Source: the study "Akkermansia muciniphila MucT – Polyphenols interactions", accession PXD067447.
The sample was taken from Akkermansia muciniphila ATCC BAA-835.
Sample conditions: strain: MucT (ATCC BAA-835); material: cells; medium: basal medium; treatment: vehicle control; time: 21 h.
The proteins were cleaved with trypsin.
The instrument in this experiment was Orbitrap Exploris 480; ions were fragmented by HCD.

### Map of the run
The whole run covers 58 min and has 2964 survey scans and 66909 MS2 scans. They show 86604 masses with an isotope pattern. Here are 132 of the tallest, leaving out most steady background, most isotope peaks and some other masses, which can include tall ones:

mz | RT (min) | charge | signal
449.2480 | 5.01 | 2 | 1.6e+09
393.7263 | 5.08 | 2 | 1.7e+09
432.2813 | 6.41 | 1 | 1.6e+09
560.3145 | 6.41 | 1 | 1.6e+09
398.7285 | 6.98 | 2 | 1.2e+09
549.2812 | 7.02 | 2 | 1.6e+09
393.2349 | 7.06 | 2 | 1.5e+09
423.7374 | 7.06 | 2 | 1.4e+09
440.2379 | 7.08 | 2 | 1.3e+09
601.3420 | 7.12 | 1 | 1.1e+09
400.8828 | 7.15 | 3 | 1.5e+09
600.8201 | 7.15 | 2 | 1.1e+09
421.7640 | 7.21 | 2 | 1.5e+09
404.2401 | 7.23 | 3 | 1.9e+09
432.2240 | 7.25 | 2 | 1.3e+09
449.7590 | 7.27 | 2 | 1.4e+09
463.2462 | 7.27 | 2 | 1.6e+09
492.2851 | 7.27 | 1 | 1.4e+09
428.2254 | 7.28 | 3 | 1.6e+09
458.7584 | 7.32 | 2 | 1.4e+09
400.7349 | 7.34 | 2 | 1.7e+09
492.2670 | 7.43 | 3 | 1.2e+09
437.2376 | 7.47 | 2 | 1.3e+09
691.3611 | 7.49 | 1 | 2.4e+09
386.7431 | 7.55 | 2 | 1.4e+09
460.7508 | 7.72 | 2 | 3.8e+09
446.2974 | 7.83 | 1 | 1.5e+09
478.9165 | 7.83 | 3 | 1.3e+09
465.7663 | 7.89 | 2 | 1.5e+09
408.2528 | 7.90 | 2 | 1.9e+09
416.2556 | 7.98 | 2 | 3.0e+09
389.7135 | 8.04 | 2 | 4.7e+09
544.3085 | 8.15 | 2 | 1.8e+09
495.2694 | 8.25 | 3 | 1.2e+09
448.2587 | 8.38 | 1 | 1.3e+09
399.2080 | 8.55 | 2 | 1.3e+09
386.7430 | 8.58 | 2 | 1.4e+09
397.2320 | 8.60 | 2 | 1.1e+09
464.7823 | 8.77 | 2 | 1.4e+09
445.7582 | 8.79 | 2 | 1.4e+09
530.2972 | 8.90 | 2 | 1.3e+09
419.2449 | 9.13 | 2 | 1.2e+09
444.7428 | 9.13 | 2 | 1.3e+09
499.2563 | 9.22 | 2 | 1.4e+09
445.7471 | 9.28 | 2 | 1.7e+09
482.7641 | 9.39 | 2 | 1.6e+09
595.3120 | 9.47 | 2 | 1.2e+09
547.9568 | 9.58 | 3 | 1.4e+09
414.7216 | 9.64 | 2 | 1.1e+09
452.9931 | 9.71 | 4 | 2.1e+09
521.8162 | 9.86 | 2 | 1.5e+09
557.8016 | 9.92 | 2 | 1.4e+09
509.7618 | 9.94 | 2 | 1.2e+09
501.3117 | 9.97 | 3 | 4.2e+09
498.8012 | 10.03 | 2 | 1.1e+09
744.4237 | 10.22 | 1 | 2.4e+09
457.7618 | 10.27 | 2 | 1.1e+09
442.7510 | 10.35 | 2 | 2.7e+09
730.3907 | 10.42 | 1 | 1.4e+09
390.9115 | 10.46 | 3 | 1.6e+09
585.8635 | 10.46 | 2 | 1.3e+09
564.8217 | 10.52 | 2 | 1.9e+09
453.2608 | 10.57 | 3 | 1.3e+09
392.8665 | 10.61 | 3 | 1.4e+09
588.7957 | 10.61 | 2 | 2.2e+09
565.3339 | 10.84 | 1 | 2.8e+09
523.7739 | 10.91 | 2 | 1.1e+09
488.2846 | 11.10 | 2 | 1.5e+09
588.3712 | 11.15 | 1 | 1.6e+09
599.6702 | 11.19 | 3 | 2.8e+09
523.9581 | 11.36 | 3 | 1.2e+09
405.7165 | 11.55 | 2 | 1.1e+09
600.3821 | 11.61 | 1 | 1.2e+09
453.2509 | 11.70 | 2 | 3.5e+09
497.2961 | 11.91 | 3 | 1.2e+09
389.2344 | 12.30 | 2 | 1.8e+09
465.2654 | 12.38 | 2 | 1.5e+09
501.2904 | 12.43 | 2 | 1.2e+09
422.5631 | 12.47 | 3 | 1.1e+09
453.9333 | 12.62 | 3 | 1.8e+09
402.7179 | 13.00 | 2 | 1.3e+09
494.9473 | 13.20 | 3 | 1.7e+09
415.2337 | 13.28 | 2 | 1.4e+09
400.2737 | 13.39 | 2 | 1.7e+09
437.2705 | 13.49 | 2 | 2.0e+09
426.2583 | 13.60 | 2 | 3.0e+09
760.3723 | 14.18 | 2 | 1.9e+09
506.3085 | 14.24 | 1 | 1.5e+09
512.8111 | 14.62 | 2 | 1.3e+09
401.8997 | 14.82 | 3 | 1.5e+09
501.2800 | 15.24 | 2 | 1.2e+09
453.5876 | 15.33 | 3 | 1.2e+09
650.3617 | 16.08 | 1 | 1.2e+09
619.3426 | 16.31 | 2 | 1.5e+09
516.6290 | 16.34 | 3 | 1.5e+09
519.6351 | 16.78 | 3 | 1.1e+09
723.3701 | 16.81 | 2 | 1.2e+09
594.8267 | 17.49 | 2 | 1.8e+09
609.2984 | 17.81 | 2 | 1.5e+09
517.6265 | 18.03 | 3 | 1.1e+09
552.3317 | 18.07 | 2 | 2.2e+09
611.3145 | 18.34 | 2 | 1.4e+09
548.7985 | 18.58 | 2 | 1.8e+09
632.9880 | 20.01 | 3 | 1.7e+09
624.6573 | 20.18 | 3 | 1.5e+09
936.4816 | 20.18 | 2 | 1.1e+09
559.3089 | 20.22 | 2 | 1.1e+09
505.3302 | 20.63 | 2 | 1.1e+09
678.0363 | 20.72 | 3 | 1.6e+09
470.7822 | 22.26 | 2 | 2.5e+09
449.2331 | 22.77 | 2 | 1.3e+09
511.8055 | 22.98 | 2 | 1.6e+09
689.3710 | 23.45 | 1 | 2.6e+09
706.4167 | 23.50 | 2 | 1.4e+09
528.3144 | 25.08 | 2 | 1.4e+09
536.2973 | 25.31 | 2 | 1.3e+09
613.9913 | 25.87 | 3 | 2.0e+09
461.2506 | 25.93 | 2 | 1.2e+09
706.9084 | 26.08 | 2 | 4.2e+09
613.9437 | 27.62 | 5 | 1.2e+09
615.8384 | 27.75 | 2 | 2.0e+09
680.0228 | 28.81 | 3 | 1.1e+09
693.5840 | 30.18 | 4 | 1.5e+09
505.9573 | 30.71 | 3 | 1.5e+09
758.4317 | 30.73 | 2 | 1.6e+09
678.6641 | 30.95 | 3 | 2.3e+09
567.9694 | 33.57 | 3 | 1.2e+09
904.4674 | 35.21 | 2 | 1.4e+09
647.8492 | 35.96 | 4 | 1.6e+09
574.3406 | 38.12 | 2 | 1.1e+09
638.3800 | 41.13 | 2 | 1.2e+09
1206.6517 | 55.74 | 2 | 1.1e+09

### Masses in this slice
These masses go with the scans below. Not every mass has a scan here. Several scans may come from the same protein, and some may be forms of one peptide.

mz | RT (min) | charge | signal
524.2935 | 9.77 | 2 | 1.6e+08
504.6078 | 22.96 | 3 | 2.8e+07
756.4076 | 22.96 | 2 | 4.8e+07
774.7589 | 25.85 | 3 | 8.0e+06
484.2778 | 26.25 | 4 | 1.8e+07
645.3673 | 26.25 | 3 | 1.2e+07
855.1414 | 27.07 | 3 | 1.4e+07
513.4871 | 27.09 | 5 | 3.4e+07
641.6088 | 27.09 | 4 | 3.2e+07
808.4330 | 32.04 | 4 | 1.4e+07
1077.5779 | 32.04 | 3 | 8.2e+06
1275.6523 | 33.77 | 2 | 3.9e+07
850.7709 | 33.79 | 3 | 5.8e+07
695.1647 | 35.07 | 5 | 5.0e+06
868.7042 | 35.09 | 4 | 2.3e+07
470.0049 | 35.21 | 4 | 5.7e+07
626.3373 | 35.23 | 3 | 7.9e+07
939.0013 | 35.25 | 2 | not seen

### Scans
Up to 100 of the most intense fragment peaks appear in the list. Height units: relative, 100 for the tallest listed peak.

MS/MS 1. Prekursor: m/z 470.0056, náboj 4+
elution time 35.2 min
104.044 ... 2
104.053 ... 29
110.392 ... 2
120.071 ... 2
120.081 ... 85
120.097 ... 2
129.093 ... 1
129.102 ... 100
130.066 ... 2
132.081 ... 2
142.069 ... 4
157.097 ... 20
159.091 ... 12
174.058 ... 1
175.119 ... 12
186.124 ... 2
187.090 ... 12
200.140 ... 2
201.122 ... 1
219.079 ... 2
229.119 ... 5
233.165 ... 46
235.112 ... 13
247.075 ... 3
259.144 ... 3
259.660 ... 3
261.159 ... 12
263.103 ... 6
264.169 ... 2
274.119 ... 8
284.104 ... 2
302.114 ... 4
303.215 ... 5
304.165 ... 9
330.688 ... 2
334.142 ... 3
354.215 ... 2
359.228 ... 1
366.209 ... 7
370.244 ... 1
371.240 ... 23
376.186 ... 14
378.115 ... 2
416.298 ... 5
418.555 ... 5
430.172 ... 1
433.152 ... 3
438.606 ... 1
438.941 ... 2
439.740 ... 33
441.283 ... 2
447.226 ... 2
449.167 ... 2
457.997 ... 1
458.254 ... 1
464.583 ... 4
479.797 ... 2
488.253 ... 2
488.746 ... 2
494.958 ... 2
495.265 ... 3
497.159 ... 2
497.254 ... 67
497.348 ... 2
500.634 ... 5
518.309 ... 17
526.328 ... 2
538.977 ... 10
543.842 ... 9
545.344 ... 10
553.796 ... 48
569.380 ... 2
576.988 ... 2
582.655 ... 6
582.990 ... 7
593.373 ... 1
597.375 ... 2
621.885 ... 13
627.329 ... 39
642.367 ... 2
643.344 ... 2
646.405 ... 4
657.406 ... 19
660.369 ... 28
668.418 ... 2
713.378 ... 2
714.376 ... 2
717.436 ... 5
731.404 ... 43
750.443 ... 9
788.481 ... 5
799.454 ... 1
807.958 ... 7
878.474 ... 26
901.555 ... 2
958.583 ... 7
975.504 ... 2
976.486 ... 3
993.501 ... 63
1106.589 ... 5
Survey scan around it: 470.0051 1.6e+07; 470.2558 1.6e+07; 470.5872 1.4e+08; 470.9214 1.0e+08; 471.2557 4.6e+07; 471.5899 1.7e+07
Peak labels:
175.119 y1
371.240 y3
186.124 y3++
518.309 y4
259.660 y4++
646.405 y5
717.436 y6
359.228 y6++
788.481 y7
901.555 y8
958.583 y9
479.797 y9++
543.842 y10++
593.373 y11++
621.885 y12++
657.406 y13++
438.606 y13+++
750.443 y14++
500.634 y14+++
807.958 y15++
538.977 y15+++
582.655 y16+++
378.115 b3
354.215 y3-NH3
799.454 y15-NH3++
370.244 int. KGLA
430.172 int. DWAG
433.152 int. MDW
104.053 imm(M)
120.081 imm(F)
159.091 imm(W)
438.941 y13+++ isotope
582.990 y16+++ isotope
Candidates:
#1 MMDWAGVKGLAAKFPVR 99%
Another precursor seems to contribute: GVFLDFADEIKR, charge 3, m/z 470.59; its peaks: b2 157.097, y2 303.215, b3 304.165, y3 416.298, y4 545.344, y5 660.369, y6 731.404, y7 878.474, y8 993.501, y9 1106.589

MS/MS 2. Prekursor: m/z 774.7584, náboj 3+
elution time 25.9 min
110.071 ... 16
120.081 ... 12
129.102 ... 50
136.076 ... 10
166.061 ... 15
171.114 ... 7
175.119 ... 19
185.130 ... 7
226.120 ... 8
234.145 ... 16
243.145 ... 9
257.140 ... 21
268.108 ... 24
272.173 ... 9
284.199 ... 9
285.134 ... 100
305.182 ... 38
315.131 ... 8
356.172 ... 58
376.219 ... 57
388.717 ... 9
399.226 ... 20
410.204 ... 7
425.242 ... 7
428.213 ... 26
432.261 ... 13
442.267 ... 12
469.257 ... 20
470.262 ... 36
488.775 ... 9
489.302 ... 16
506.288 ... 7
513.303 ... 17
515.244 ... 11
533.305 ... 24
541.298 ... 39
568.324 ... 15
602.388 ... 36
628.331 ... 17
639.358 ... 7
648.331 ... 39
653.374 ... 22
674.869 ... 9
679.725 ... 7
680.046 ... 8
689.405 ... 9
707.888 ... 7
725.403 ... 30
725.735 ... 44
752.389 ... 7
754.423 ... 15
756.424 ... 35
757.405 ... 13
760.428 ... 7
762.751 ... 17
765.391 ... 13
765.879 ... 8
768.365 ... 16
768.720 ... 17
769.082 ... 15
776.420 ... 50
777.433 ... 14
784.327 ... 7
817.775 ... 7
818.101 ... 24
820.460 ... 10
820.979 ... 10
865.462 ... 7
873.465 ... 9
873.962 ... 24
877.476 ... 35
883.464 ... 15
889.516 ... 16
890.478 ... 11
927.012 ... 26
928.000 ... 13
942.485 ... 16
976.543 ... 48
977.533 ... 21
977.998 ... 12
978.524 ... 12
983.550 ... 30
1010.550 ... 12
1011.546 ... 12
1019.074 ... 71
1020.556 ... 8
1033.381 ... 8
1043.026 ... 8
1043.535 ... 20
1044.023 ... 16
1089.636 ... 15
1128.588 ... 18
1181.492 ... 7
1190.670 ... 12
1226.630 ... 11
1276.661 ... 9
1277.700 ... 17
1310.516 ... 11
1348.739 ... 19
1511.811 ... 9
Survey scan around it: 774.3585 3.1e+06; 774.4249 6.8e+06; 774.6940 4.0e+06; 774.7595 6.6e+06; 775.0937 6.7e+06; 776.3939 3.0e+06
Peak labels:
175.119 y1
533.305 y5
648.331 y6
776.420 y7
388.717 y7++
889.516 y8
976.543 y9
488.775 y9++
1089.636 y10
1190.670 y11
1277.700 y12
639.358 y12++
1348.739 y13
674.869 y13++
1511.811 y14
820.460 y15++
877.476 y16++
927.012 y17++
983.550 y18++
1019.074 y19++
725.403 y20+++
285.134 b2
356.172 b3
469.257 b4
568.324 b5
1010.550 y19-NH3++
257.140 a2
284.199 int. ALV
110.071 imm(H)
120.081 imm(F)
136.076 imm(Y)
725.735 y20+++ isotope
Candidates:
#1 FHALVNKYASTLSIKDSLSAR via the M+1 peak 99%

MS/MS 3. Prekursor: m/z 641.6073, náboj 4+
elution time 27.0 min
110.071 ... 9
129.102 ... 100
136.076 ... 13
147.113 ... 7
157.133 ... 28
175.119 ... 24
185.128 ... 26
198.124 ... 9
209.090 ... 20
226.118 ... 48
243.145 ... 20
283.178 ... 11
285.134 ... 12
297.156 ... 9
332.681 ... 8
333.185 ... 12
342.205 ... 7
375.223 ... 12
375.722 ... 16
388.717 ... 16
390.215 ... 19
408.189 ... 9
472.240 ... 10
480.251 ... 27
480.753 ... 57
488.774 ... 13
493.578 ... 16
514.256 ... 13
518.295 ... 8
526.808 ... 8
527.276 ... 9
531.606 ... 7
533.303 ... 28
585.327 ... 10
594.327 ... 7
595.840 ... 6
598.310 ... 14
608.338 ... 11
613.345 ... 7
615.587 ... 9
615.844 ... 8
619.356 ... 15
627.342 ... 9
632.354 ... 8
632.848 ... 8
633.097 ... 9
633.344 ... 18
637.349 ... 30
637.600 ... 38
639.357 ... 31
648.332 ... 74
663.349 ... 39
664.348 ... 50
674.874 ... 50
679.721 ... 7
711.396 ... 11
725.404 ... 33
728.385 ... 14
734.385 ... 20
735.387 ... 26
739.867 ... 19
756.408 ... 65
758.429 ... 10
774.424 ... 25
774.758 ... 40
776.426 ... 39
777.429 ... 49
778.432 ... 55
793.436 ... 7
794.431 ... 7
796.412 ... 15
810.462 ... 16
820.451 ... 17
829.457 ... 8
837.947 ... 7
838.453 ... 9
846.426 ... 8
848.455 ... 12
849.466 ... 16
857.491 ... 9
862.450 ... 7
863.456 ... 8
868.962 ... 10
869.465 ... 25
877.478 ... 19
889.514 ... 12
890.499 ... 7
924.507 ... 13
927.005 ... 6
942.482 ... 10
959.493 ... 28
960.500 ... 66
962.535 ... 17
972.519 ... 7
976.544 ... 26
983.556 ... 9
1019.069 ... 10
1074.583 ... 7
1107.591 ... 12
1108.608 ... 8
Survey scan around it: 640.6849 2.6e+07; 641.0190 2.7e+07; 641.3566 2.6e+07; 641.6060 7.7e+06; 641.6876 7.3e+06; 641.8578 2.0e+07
Peak labels:
175.119 y1
333.185 y3
533.303 y5
648.332 y6
776.426 y7
388.717 y7++
889.514 y8
976.544 y9
488.774 y9++
595.840 y11++
639.357 y12++
674.874 y13++
756.408 y14++
820.451 y15++
877.478 y16++
585.327 y16+++
927.005 y17++
983.556 y18++
1019.069 y19++
679.721 y19+++
725.404 y20+++
774.424 y21+++
243.145 b2
390.215 b3
527.276 b4
598.310 b5
711.396 b6
810.462 b7
924.507 b8
526.808 b9++
608.338 b10++
794.431 b14++
837.947 b15++
868.962 y16-NH3++
226.118 b2-NH3
793.436 b7-NH3
518.295 b9-NH3++
1107.591 b20-NH3++
637.349 parent-NH3++++
285.134 int. FH
110.071 imm(H)
136.076 imm(Y)
637.600 parent-NH3++++ isotope
774.758 y21+++ isotope
838.453 b15++ isotope
Candidates:
#1 NKFHALVNKYASTLSIKDSLSAR 99%
Another precursor seems to contribute: LAPGKFYALPQAPQQYK, charge 3, m/z 640.68; its peaks: y1 147.113, b2 185.128, y5 663.349, y6 734.385, b7 777.429, y8 959.493

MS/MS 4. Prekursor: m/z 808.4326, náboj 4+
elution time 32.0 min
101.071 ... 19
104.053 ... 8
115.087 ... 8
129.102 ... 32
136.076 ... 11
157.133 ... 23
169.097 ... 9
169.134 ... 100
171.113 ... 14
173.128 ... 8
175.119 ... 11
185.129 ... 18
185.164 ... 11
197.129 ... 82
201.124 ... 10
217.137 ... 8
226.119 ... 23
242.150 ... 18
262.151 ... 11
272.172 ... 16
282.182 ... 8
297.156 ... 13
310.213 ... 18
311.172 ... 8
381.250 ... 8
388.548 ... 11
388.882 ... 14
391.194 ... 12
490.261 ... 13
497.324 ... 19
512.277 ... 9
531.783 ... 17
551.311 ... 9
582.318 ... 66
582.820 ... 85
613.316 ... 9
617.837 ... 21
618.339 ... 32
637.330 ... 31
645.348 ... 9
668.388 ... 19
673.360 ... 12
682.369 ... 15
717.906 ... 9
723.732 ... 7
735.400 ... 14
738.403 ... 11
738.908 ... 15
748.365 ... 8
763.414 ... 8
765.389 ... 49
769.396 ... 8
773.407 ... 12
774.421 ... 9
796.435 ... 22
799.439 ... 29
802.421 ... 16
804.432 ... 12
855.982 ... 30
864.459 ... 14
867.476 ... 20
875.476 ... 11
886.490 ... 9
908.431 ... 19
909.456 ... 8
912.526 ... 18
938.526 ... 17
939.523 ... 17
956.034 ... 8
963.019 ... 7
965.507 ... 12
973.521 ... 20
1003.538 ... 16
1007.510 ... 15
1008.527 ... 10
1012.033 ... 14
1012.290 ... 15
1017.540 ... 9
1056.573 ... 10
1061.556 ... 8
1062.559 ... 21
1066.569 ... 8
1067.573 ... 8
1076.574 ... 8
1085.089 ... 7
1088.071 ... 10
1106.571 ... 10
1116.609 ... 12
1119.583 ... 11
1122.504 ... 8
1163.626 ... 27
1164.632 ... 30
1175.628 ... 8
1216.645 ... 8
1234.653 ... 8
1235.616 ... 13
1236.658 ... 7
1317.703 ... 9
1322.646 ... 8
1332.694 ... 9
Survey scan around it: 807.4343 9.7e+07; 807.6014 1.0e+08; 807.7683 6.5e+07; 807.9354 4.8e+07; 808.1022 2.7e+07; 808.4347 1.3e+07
Peak labels:
175.119 y1
262.151 y2
391.194 y3
490.261 y4
637.330 y5
765.389 y6
864.459 y7
965.507 y8
1062.559 y9
531.783 y9++
1119.583 y10
171.113 b2
242.150 b3
717.906 b14++
799.439 b15++
855.982 b16++
912.526 b17++
956.034 b18++
1056.573 b20++
1085.089 b21++
723.732 b21+++
748.365 y6-NH3
1076.574 b21-NH3++
1175.628 b23-NH3++
101.071 imm(Q)
136.076 imm(Y)
Candidates:
#1 VAAPTIKNGRPTDIYILSSNGPTVQFVESR 99%

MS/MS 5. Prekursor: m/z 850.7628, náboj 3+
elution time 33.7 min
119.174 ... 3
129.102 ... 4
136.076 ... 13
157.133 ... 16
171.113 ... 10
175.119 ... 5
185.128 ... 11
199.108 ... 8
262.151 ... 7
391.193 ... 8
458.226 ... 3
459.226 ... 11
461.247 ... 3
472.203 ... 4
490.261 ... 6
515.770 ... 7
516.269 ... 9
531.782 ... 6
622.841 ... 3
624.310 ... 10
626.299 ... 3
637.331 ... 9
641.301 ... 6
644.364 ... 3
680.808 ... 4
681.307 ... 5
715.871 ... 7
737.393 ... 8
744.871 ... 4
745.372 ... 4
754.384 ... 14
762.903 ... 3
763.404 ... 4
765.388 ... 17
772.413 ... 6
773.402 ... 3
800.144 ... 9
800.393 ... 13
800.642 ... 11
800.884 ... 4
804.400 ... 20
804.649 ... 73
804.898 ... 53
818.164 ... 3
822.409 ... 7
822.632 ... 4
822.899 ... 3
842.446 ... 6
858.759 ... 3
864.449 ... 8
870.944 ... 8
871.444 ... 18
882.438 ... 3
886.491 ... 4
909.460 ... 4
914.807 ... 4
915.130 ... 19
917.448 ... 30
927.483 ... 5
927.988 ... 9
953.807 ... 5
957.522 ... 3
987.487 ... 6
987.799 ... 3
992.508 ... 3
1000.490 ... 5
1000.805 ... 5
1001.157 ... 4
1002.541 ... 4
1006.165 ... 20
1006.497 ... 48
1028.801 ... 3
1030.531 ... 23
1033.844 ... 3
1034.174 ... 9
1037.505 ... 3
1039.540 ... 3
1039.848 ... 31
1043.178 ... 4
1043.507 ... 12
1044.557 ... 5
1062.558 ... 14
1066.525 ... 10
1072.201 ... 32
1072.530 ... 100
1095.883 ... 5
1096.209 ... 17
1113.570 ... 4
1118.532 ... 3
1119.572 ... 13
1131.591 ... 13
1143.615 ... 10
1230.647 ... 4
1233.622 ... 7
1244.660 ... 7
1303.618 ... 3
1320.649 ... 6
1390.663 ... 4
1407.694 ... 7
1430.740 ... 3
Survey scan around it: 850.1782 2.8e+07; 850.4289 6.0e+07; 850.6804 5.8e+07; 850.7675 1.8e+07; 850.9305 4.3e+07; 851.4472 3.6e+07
Against scan 4, the neutral mass is about 680.43 Da lighter. Shared peaks include scan 4's y3, y4, y5, y6, y7, y9, y9++ and y10. Moved by the same mass, divided by the ion's charge: that scan's b15++ to 459.226 (b8++ here), b16++ to 515.770 (b9++ here), b21++ to 744.871 (b14++ here).
Peak labels:
175.119 y1
262.151 y2
391.193 y3
490.261 y4
637.331 y5
765.388 y6
864.449 y7
1062.558 y9
531.782 y9++
1119.572 y10
1233.622 y11
1320.649 y12
1407.694 y13
641.301 b6
754.384 b7
917.448 b8
459.226 b8++
1030.531 b9
515.770 b9++
1143.615 b10
1230.647 b11
744.871 b14++
1303.618 y12-NH3
1390.663 y13-NH3
1002.541 a9
136.076 imm(Y)
Candidates:
#1 NGRPTDIYILSSNGPTVQFVESR 90%
Another precursor seems to contribute: ASLGEISSALEKHFGR, charge 2, m/z 851.45; its peaks: b5 458.226, y4 516.269, y5 644.364, b8 745.372, y6 773.402, y7 886.491, y8 957.522, y9 1044.557, y10 1131.591, y13 1430.740

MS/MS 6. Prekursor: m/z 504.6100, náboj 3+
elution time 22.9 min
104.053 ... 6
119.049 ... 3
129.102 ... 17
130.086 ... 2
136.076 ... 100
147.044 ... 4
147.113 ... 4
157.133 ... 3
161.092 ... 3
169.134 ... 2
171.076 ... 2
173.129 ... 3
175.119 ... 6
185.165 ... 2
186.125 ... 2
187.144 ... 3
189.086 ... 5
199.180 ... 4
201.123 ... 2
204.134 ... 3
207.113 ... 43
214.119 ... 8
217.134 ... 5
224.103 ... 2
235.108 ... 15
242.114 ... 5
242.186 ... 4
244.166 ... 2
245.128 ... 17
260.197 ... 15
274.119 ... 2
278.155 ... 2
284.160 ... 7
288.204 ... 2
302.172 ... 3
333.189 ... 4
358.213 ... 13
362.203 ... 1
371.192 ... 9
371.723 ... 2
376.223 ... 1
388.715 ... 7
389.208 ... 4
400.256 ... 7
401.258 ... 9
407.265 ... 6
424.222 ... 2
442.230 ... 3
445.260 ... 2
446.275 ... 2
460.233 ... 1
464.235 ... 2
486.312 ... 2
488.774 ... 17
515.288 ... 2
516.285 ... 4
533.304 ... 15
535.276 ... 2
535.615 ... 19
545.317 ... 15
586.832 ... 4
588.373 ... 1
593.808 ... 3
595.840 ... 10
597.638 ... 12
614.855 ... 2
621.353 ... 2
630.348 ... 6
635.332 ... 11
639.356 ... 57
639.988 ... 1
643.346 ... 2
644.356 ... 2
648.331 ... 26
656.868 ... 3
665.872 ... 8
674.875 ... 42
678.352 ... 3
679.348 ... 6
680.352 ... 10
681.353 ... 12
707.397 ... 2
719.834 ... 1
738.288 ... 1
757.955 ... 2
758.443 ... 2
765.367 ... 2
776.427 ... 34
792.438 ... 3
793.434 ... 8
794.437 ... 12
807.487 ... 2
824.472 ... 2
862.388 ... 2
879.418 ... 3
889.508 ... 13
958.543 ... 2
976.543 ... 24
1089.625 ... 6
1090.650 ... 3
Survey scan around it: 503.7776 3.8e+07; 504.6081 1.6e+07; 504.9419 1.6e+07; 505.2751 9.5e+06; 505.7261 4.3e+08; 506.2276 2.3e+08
Against scan 3, the neutral mass is about 1051.59 Da lighter. Shared peaks include scan 3's y7, y7++, y8, y9, y9++, y11++, y12++ and y13++.
Peak labels:
175.119 y1
333.189 y3
446.275 y4
533.304 y5
648.331 y6
776.427 y7
388.715 y7++
889.508 y8
445.260 y8++
976.543 y9
488.774 y9++
1089.625 y10
545.317 y10++
595.840 y11++
639.356 y12++
674.875 y13++
235.108 b2
515.288 y5-H2O
586.832 y11-H2O++
630.348 y12-H2O++
665.872 y13-H2O++
207.113 a2
161.092 int. ST-CO
171.076 int. ST-H2O
173.129 int. LS-CO
189.086 int. ST
201.123 int. LS
242.186 int. IK
284.160 int. STL-H2O
302.172 int. STL
136.076 imm(Y)
Candidates:
#1 YASTLSIKDSLSAR 99%

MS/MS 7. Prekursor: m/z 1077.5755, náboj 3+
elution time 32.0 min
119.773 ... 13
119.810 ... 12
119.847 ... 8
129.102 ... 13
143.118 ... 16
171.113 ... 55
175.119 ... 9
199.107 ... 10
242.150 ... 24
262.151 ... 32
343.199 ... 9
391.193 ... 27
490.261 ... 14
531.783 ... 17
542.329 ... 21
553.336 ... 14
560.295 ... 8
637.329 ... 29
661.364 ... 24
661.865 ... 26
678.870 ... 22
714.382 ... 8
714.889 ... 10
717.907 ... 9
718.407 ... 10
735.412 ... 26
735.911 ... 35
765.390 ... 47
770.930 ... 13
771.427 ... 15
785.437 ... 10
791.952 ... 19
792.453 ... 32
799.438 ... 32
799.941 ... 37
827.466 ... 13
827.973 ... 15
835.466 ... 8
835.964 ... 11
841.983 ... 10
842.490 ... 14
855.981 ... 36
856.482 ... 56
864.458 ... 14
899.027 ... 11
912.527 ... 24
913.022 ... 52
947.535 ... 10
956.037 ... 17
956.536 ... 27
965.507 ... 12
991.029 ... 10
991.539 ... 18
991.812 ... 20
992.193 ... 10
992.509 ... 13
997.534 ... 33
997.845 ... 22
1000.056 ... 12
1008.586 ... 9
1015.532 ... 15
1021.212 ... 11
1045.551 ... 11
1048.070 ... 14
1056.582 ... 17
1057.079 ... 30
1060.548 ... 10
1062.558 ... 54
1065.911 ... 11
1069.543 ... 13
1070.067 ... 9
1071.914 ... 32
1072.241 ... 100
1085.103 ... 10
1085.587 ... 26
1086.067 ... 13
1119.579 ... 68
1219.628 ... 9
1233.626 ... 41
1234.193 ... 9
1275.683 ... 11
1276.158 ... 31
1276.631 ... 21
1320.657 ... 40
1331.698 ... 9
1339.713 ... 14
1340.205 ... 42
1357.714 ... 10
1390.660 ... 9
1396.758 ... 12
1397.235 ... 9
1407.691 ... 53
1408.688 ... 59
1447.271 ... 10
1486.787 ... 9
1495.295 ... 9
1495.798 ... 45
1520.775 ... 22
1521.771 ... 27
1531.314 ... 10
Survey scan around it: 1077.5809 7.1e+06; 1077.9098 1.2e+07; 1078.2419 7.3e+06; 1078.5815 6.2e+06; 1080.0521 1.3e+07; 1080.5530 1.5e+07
Same neutral mass as scan 4, at another charge and at about the same time. The peaks in common include scan 4's y4, y5, y6, y7, y8, y9, y9++ and y10.
Peak labels:
175.119 y1
262.151 y2
391.193 y3
490.261 y4
637.329 y5
765.390 y6
864.458 y7
965.507 y8
1062.558 y9
531.783 y9++
1119.579 y10
560.295 y10++
1233.626 y11
1320.657 y12
1407.691 y13
1520.775 y14
1339.713 y24++
1495.295 y27++
171.113 b2
242.150 b3
553.336 b6
1008.586 b10
661.364 b13++
717.907 b14++
799.438 b15++
855.981 b16++
912.527 b17++
956.037 b18++
1056.582 b20++
1390.660 y13-NH3
1486.787 y27-NH3++
835.466 b9-NH3
947.535 b18-NH3++
1048.070 b20-NH3++
143.118 a2
1071.914 parent-NH3+++
199.107 int. PT
661.865 b13++ isotope
718.407 b14++ isotope
799.941 b15++ isotope
856.482 b16++ isotope
913.022 b17++ isotope
956.536 b18++ isotope
1057.079 b20++ isotope
1072.241 parent-NH3+++ isotope
1340.205 y24++ isotope
1408.688 y13 isotope
1521.771 y14 isotope
Candidates:
#1 VAAPTIKNGRPTDIYILSSNGPTVQFVESR 99%

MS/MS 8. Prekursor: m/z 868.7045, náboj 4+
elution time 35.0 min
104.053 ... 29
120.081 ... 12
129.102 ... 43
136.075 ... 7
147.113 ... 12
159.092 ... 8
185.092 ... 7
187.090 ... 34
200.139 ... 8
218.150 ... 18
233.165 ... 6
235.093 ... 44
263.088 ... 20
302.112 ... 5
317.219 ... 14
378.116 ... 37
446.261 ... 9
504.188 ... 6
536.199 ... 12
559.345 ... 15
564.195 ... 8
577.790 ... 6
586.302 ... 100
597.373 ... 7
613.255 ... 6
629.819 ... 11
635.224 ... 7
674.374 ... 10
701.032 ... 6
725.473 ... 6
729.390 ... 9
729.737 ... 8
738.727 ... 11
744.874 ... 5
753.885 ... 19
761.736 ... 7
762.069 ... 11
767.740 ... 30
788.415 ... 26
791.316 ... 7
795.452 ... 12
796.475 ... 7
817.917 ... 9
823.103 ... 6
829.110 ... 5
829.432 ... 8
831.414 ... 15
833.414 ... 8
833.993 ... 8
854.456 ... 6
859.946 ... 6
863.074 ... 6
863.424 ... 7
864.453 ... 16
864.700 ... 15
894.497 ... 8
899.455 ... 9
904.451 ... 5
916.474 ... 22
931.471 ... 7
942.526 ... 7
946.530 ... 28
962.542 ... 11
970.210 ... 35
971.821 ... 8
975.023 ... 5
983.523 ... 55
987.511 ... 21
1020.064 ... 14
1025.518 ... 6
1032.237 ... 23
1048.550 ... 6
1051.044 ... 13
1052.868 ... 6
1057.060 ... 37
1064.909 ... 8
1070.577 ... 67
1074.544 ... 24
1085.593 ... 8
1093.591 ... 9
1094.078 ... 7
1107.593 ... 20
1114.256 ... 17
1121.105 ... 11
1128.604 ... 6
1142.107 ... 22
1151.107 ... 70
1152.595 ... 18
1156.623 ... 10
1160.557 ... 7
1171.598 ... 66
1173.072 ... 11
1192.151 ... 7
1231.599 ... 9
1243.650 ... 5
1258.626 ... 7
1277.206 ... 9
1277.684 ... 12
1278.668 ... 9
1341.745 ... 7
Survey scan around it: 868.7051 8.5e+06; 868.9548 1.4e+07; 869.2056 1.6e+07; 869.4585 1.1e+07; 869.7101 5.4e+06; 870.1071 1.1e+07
Against scan 1, this peptide measures about 1594.80 Da heavier. Recurring here: scan 1's b3. Moved by the same mass, divided by the ion's charge: that scan's y3++ to 983.523 (y19++ here), y4++ to 1057.060 (y20++ here), y6++ to 1156.623 (y22++ here), y9++ to 1277.206 (y25++ here), y13+++ to 970.210 (y29+++ here).
Peak labels:
147.113 y1
218.150 y2
317.219 y3
446.261 y4
559.345 y5
674.374 y6
788.415 y7
916.474 y8
987.511 y9
1074.544 y10
1171.598 y11
586.302 y11++
1258.626 y12
629.819 y12++
983.523 y19++
1057.060 y20++
1121.105 y21++
1156.623 y22++
1192.151 y23++
1277.206 y25++
894.497 y26+++
946.530 y28+++
970.210 y29+++
1032.237 y30+++
1070.577 y31+++
1114.256 y32+++
263.088 b2
378.116 b3
564.195 b4
791.316 b7
1160.557 b11
1231.599 b12
753.885 b14++
1051.044 b20++
701.032 b20+++
1107.593 b21++
738.727 b21+++
1151.107 b22++
767.740 b22+++
829.110 b24+++
1278.668 b25++
971.821 b28+++
129.102 y1-H2O
200.139 y2-H2O
899.455 y8-NH3
577.790 y11-NH3++
1048.550 y20-NH3++
744.874 b14-H2O++
1142.107 b22-H2O++
235.093 a2
536.199 a4
864.453 parent-NH3++++
185.092 int. SP
302.112 int. DW
504.188 int. MDWA
613.255 int. PSAQND
104.053 imm(M)
120.081 imm(F)
159.092 imm(W)
864.700 parent-NH3++++ isotope
Candidates:
#1 MMDWAGVKGLAAKFPVRGANLSPSAQNDLEVAK 99%

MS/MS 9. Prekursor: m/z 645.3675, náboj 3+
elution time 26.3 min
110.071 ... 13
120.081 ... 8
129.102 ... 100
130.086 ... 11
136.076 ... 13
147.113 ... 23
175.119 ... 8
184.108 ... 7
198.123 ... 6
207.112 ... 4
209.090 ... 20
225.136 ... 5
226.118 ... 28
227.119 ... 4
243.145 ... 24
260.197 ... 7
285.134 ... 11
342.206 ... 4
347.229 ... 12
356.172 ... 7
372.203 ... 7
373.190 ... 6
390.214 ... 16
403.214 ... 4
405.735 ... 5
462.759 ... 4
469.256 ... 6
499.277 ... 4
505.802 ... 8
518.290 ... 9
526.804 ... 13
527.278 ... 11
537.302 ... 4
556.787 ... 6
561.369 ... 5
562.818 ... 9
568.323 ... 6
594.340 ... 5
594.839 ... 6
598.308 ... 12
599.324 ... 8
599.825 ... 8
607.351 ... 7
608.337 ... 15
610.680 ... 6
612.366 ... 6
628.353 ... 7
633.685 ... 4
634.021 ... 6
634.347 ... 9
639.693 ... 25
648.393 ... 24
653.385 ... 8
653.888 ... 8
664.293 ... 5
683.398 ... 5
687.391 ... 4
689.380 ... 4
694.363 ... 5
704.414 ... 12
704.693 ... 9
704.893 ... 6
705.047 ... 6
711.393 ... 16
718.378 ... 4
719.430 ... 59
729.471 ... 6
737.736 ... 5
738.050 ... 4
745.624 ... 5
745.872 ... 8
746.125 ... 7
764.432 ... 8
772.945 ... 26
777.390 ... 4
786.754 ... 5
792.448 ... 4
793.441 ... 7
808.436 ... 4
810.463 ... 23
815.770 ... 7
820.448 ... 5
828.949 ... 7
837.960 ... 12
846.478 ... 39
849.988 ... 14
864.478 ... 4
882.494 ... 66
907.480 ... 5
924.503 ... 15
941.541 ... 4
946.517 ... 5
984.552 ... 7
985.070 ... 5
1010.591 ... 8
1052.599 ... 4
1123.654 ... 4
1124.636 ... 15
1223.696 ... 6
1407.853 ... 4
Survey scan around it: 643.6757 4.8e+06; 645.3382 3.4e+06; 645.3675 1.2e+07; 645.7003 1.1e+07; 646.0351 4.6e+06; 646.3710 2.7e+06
Compared with scan 3, the neutral mass is about 629.32 Da lighter. Recurring here: that scan's b4, b5, b6, b7, b8, b9++, b10++ and b15++. Moved by the same mass, divided by the ion's charge: that scan's y8 to 260.197 (y2 here), y9 to 347.229 (y3 here), y15++ to 505.802 (y9++ here), y16++ to 562.818 (y10++ here), y19++ to 704.414 (y13++ here).
Peak labels:
147.113 y1
260.197 y2
347.229 y3
648.393 y6
719.430 y7
882.494 y8
1010.591 y9
505.802 y9++
1124.636 y10
562.818 y10++
1223.696 y11
704.414 y13++
772.945 y14++
846.478 y15++
607.351 y16+++
243.145 b2
390.214 b3
527.278 b4
598.308 b5
711.393 b6
810.463 b7
405.735 b7++
924.503 b8
462.759 b8++
1052.599 b9
526.804 b9++
608.337 b10++
837.960 b15++
129.102 y1-H2O
130.086 y1-NH3
864.478 y8-H2O
764.432 y14-NH3++
225.136 b2-H2O
226.118 b2-NH3
372.203 b3-H2O
373.190 b3-NH3
694.363 b6-NH3
792.448 b7-H2O
793.441 b7-NH3
907.480 b8-NH3
518.290 b9-NH3++
599.324 b10-H2O++
599.825 b10-NH3++
828.949 b15-H2O++
499.277 a4
683.398 a6
639.693 parent-NH3+++
285.134 int. FH
356.172 int. FHA
469.256 int. FHAL
110.071 imm(H)
120.081 imm(F)
136.076 imm(Y)
Candidates:
#1 NKFHALVNKYASTLSIK 99%

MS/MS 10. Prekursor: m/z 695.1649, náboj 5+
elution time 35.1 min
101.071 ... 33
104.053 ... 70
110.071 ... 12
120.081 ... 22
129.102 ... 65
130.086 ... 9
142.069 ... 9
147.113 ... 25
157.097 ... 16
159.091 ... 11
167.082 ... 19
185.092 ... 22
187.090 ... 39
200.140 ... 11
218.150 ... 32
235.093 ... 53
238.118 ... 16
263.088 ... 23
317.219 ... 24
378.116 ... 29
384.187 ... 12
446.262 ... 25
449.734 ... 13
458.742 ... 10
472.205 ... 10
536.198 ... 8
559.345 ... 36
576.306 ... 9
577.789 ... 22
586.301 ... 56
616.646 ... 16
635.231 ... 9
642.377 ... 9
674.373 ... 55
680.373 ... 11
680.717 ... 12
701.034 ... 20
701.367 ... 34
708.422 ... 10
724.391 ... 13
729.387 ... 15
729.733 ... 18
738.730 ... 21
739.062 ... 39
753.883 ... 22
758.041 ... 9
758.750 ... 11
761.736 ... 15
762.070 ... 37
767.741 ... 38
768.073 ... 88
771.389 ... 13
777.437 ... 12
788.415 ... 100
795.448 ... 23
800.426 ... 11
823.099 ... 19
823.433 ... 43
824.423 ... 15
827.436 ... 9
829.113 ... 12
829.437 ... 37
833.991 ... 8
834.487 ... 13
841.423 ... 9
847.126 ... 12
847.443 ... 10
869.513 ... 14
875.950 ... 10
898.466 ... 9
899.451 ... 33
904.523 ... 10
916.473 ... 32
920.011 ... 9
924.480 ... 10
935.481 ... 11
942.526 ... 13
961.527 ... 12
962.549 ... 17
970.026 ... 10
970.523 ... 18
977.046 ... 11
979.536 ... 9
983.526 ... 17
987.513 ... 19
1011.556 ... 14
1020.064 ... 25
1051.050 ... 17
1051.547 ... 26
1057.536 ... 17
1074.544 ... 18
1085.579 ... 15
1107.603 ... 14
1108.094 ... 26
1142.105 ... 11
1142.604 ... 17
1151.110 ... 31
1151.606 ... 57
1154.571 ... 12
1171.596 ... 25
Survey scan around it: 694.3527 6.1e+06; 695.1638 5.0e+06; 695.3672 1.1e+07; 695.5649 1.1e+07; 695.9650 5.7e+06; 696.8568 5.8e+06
The same neutral mass as scan 8, at another charge and at about the same time. Recurring here: scan 8's y6, y7, y8, y9, y10, y11, y11++ and y19++.
Peak labels:
147.113 y1
218.150 y2
317.219 y3
446.262 y4
559.345 y5
674.373 y6
788.415 y7
916.473 y8
458.742 y8++
987.513 y9
1074.544 y10
1171.596 y11
586.301 y11++
983.526 y19++
263.088 b2
378.116 b3
635.231 b5
753.883 b14++
1051.050 b20++
701.034 b20+++
738.730 b21+++
1151.110 b22++
767.741 b22+++
129.102 y1-H2O
130.086 y1-NH3
200.140 y2-H2O
771.389 y7-NH3
898.466 y8-H2O
899.451 y8-NH3
449.734 y8-H2O++
1154.571 y11-NH3
577.789 y11-NH3++
1142.105 b22-H2O++
1142.604 b22-NH3++
235.093 a2
157.097 int. GV
167.082 int. SP-H2O
185.092 int. SP
384.187 int. PSAQ
472.205 int. NDLE
101.071 imm(Q)
104.053 imm(M)
120.081 imm(F)
159.091 imm(W)
701.367 b20+++ isotope
739.062 b21+++ isotope
768.073 b22+++ isotope
1051.547 b20++ isotope
1151.606 b22++ isotope
Candidates:
#1 MMDWAGVKGLAAKFPVRGANLSPSAQNDLEVAK 99%

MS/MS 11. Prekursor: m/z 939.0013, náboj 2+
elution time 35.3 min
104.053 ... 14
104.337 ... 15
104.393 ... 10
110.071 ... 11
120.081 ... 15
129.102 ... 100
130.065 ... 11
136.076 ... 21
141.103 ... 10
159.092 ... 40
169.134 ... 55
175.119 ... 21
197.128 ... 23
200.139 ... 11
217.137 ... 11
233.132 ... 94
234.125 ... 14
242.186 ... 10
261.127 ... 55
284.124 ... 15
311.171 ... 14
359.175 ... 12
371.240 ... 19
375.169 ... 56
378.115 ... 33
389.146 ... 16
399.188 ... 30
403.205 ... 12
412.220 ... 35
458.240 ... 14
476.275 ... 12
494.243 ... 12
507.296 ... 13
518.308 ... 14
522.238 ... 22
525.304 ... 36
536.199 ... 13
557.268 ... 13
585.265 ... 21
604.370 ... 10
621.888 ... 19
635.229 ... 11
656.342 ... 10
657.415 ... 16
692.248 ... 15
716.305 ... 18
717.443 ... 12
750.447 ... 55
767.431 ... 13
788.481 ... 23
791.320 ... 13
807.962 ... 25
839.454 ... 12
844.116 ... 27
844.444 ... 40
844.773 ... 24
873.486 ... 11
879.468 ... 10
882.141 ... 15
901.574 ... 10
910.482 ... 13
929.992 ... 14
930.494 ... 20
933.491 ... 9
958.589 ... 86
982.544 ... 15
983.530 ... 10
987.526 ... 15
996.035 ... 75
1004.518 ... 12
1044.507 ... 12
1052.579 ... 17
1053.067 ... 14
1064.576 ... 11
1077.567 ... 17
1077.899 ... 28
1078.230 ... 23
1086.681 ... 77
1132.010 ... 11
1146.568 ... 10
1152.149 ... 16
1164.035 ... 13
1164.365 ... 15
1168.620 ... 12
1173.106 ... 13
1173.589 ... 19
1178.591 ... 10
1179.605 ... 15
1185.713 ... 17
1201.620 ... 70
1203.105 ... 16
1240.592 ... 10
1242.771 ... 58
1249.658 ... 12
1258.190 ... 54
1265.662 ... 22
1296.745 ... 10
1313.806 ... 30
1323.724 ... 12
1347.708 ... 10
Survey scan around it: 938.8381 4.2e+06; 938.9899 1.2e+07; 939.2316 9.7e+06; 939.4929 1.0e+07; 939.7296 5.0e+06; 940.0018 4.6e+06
The same neutral mass as scan 1, in a different charge state and at about the same time. Shared peaks include scan 1's y6, y7, y8, y9, y12++, y13++, y14++ and y15++.
Peak labels:
175.119 y1
371.240 y3
518.308 y4
717.443 y6
788.481 y7
901.574 y8
958.589 y9
1086.681 y10
1242.771 y12
621.888 y12++
1313.806 y13
657.415 y13++
750.447 y14++
807.962 y15++
873.486 y16++
378.115 b3
635.229 b5
692.248 b6
791.320 b7
929.992 parent-H2O++
930.494 parent-NH3++
104.053 imm(M)
120.081 imm(F)
159.092 imm(W)
Candidates:
#1 MMDWAGVKGLAAKFPVR 99%

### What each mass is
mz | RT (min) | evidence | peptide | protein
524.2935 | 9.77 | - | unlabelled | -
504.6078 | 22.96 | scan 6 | YASTLSIKDSLSAR | Tetratricopeptide repeat protein (B2UP11)
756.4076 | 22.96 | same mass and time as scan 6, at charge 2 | YASTLSIKDSLSAR | Tetratricopeptide repeat protein (B2UP11)
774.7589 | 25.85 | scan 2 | FHALVNKYASTLSIKDSLSAR via the M+1 peak | Tetratricopeptide repeat protein (B2UP11)
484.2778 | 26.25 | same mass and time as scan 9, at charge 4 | NKFHALVNKYASTLSIK | Tetratricopeptide repeat protein (B2UP11)
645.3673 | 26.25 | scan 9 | NKFHALVNKYASTLSIK | Tetratricopeptide repeat protein (B2UP11)
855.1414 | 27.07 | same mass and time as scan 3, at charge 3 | NKFHALVNKYASTLSIKDSLSAR | Tetratricopeptide repeat protein (B2UP11)
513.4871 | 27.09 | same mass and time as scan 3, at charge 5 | NKFHALVNKYASTLSIKDSLSAR | Tetratricopeptide repeat protein (B2UP11)
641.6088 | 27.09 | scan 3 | NKFHALVNKYASTLSIKDSLSAR | Tetratricopeptide repeat protein (B2UP11)
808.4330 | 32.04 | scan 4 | VAAPTIKNGRPTDIYILSSNGPTVQFVESR | Tetratricopeptide repeat protein (B2UP11)
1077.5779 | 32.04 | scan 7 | VAAPTIKNGRPTDIYILSSNGPTVQFVESR | Tetratricopeptide repeat protein (B2UP11)
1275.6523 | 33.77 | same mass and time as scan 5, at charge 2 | NGRPTDIYILSSNGPTVQFVESR | Tetratricopeptide repeat protein (B2UP11)
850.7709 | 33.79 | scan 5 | NGRPTDIYILSSNGPTVQFVESR | Tetratricopeptide repeat protein (B2UP11)
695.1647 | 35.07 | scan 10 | MMDWAGVKGLAAKFPVRGANLSPSAQNDLEVAK | Tetratricopeptide repeat protein (B2UP11)
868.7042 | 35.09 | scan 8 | MMDWAGVKGLAAKFPVRGANLSPSAQNDLEVAK | Tetratricopeptide repeat protein (B2UP11)
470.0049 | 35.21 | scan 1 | MMDWAGVKGLAAKFPVR | Tetratricopeptide repeat protein (B2UP11)
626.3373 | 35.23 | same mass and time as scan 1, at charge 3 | MMDWAGVKGLAAKFPVR | Tetratricopeptide repeat protein (B2UP11)
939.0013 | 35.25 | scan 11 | MMDWAGVKGLAAKFPVR | Tetratricopeptide repeat protein (B2UP11)

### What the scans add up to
- Scans 1, 2, 3, 4, 5, 6, 7, 8, 9, 10 and 11: 8 peptides of Tetratricopeptide repeat protein (Amuc_0543, B2UP11). These scans cover residues 27-56, 97-119 and 131-163 of its 340 residues.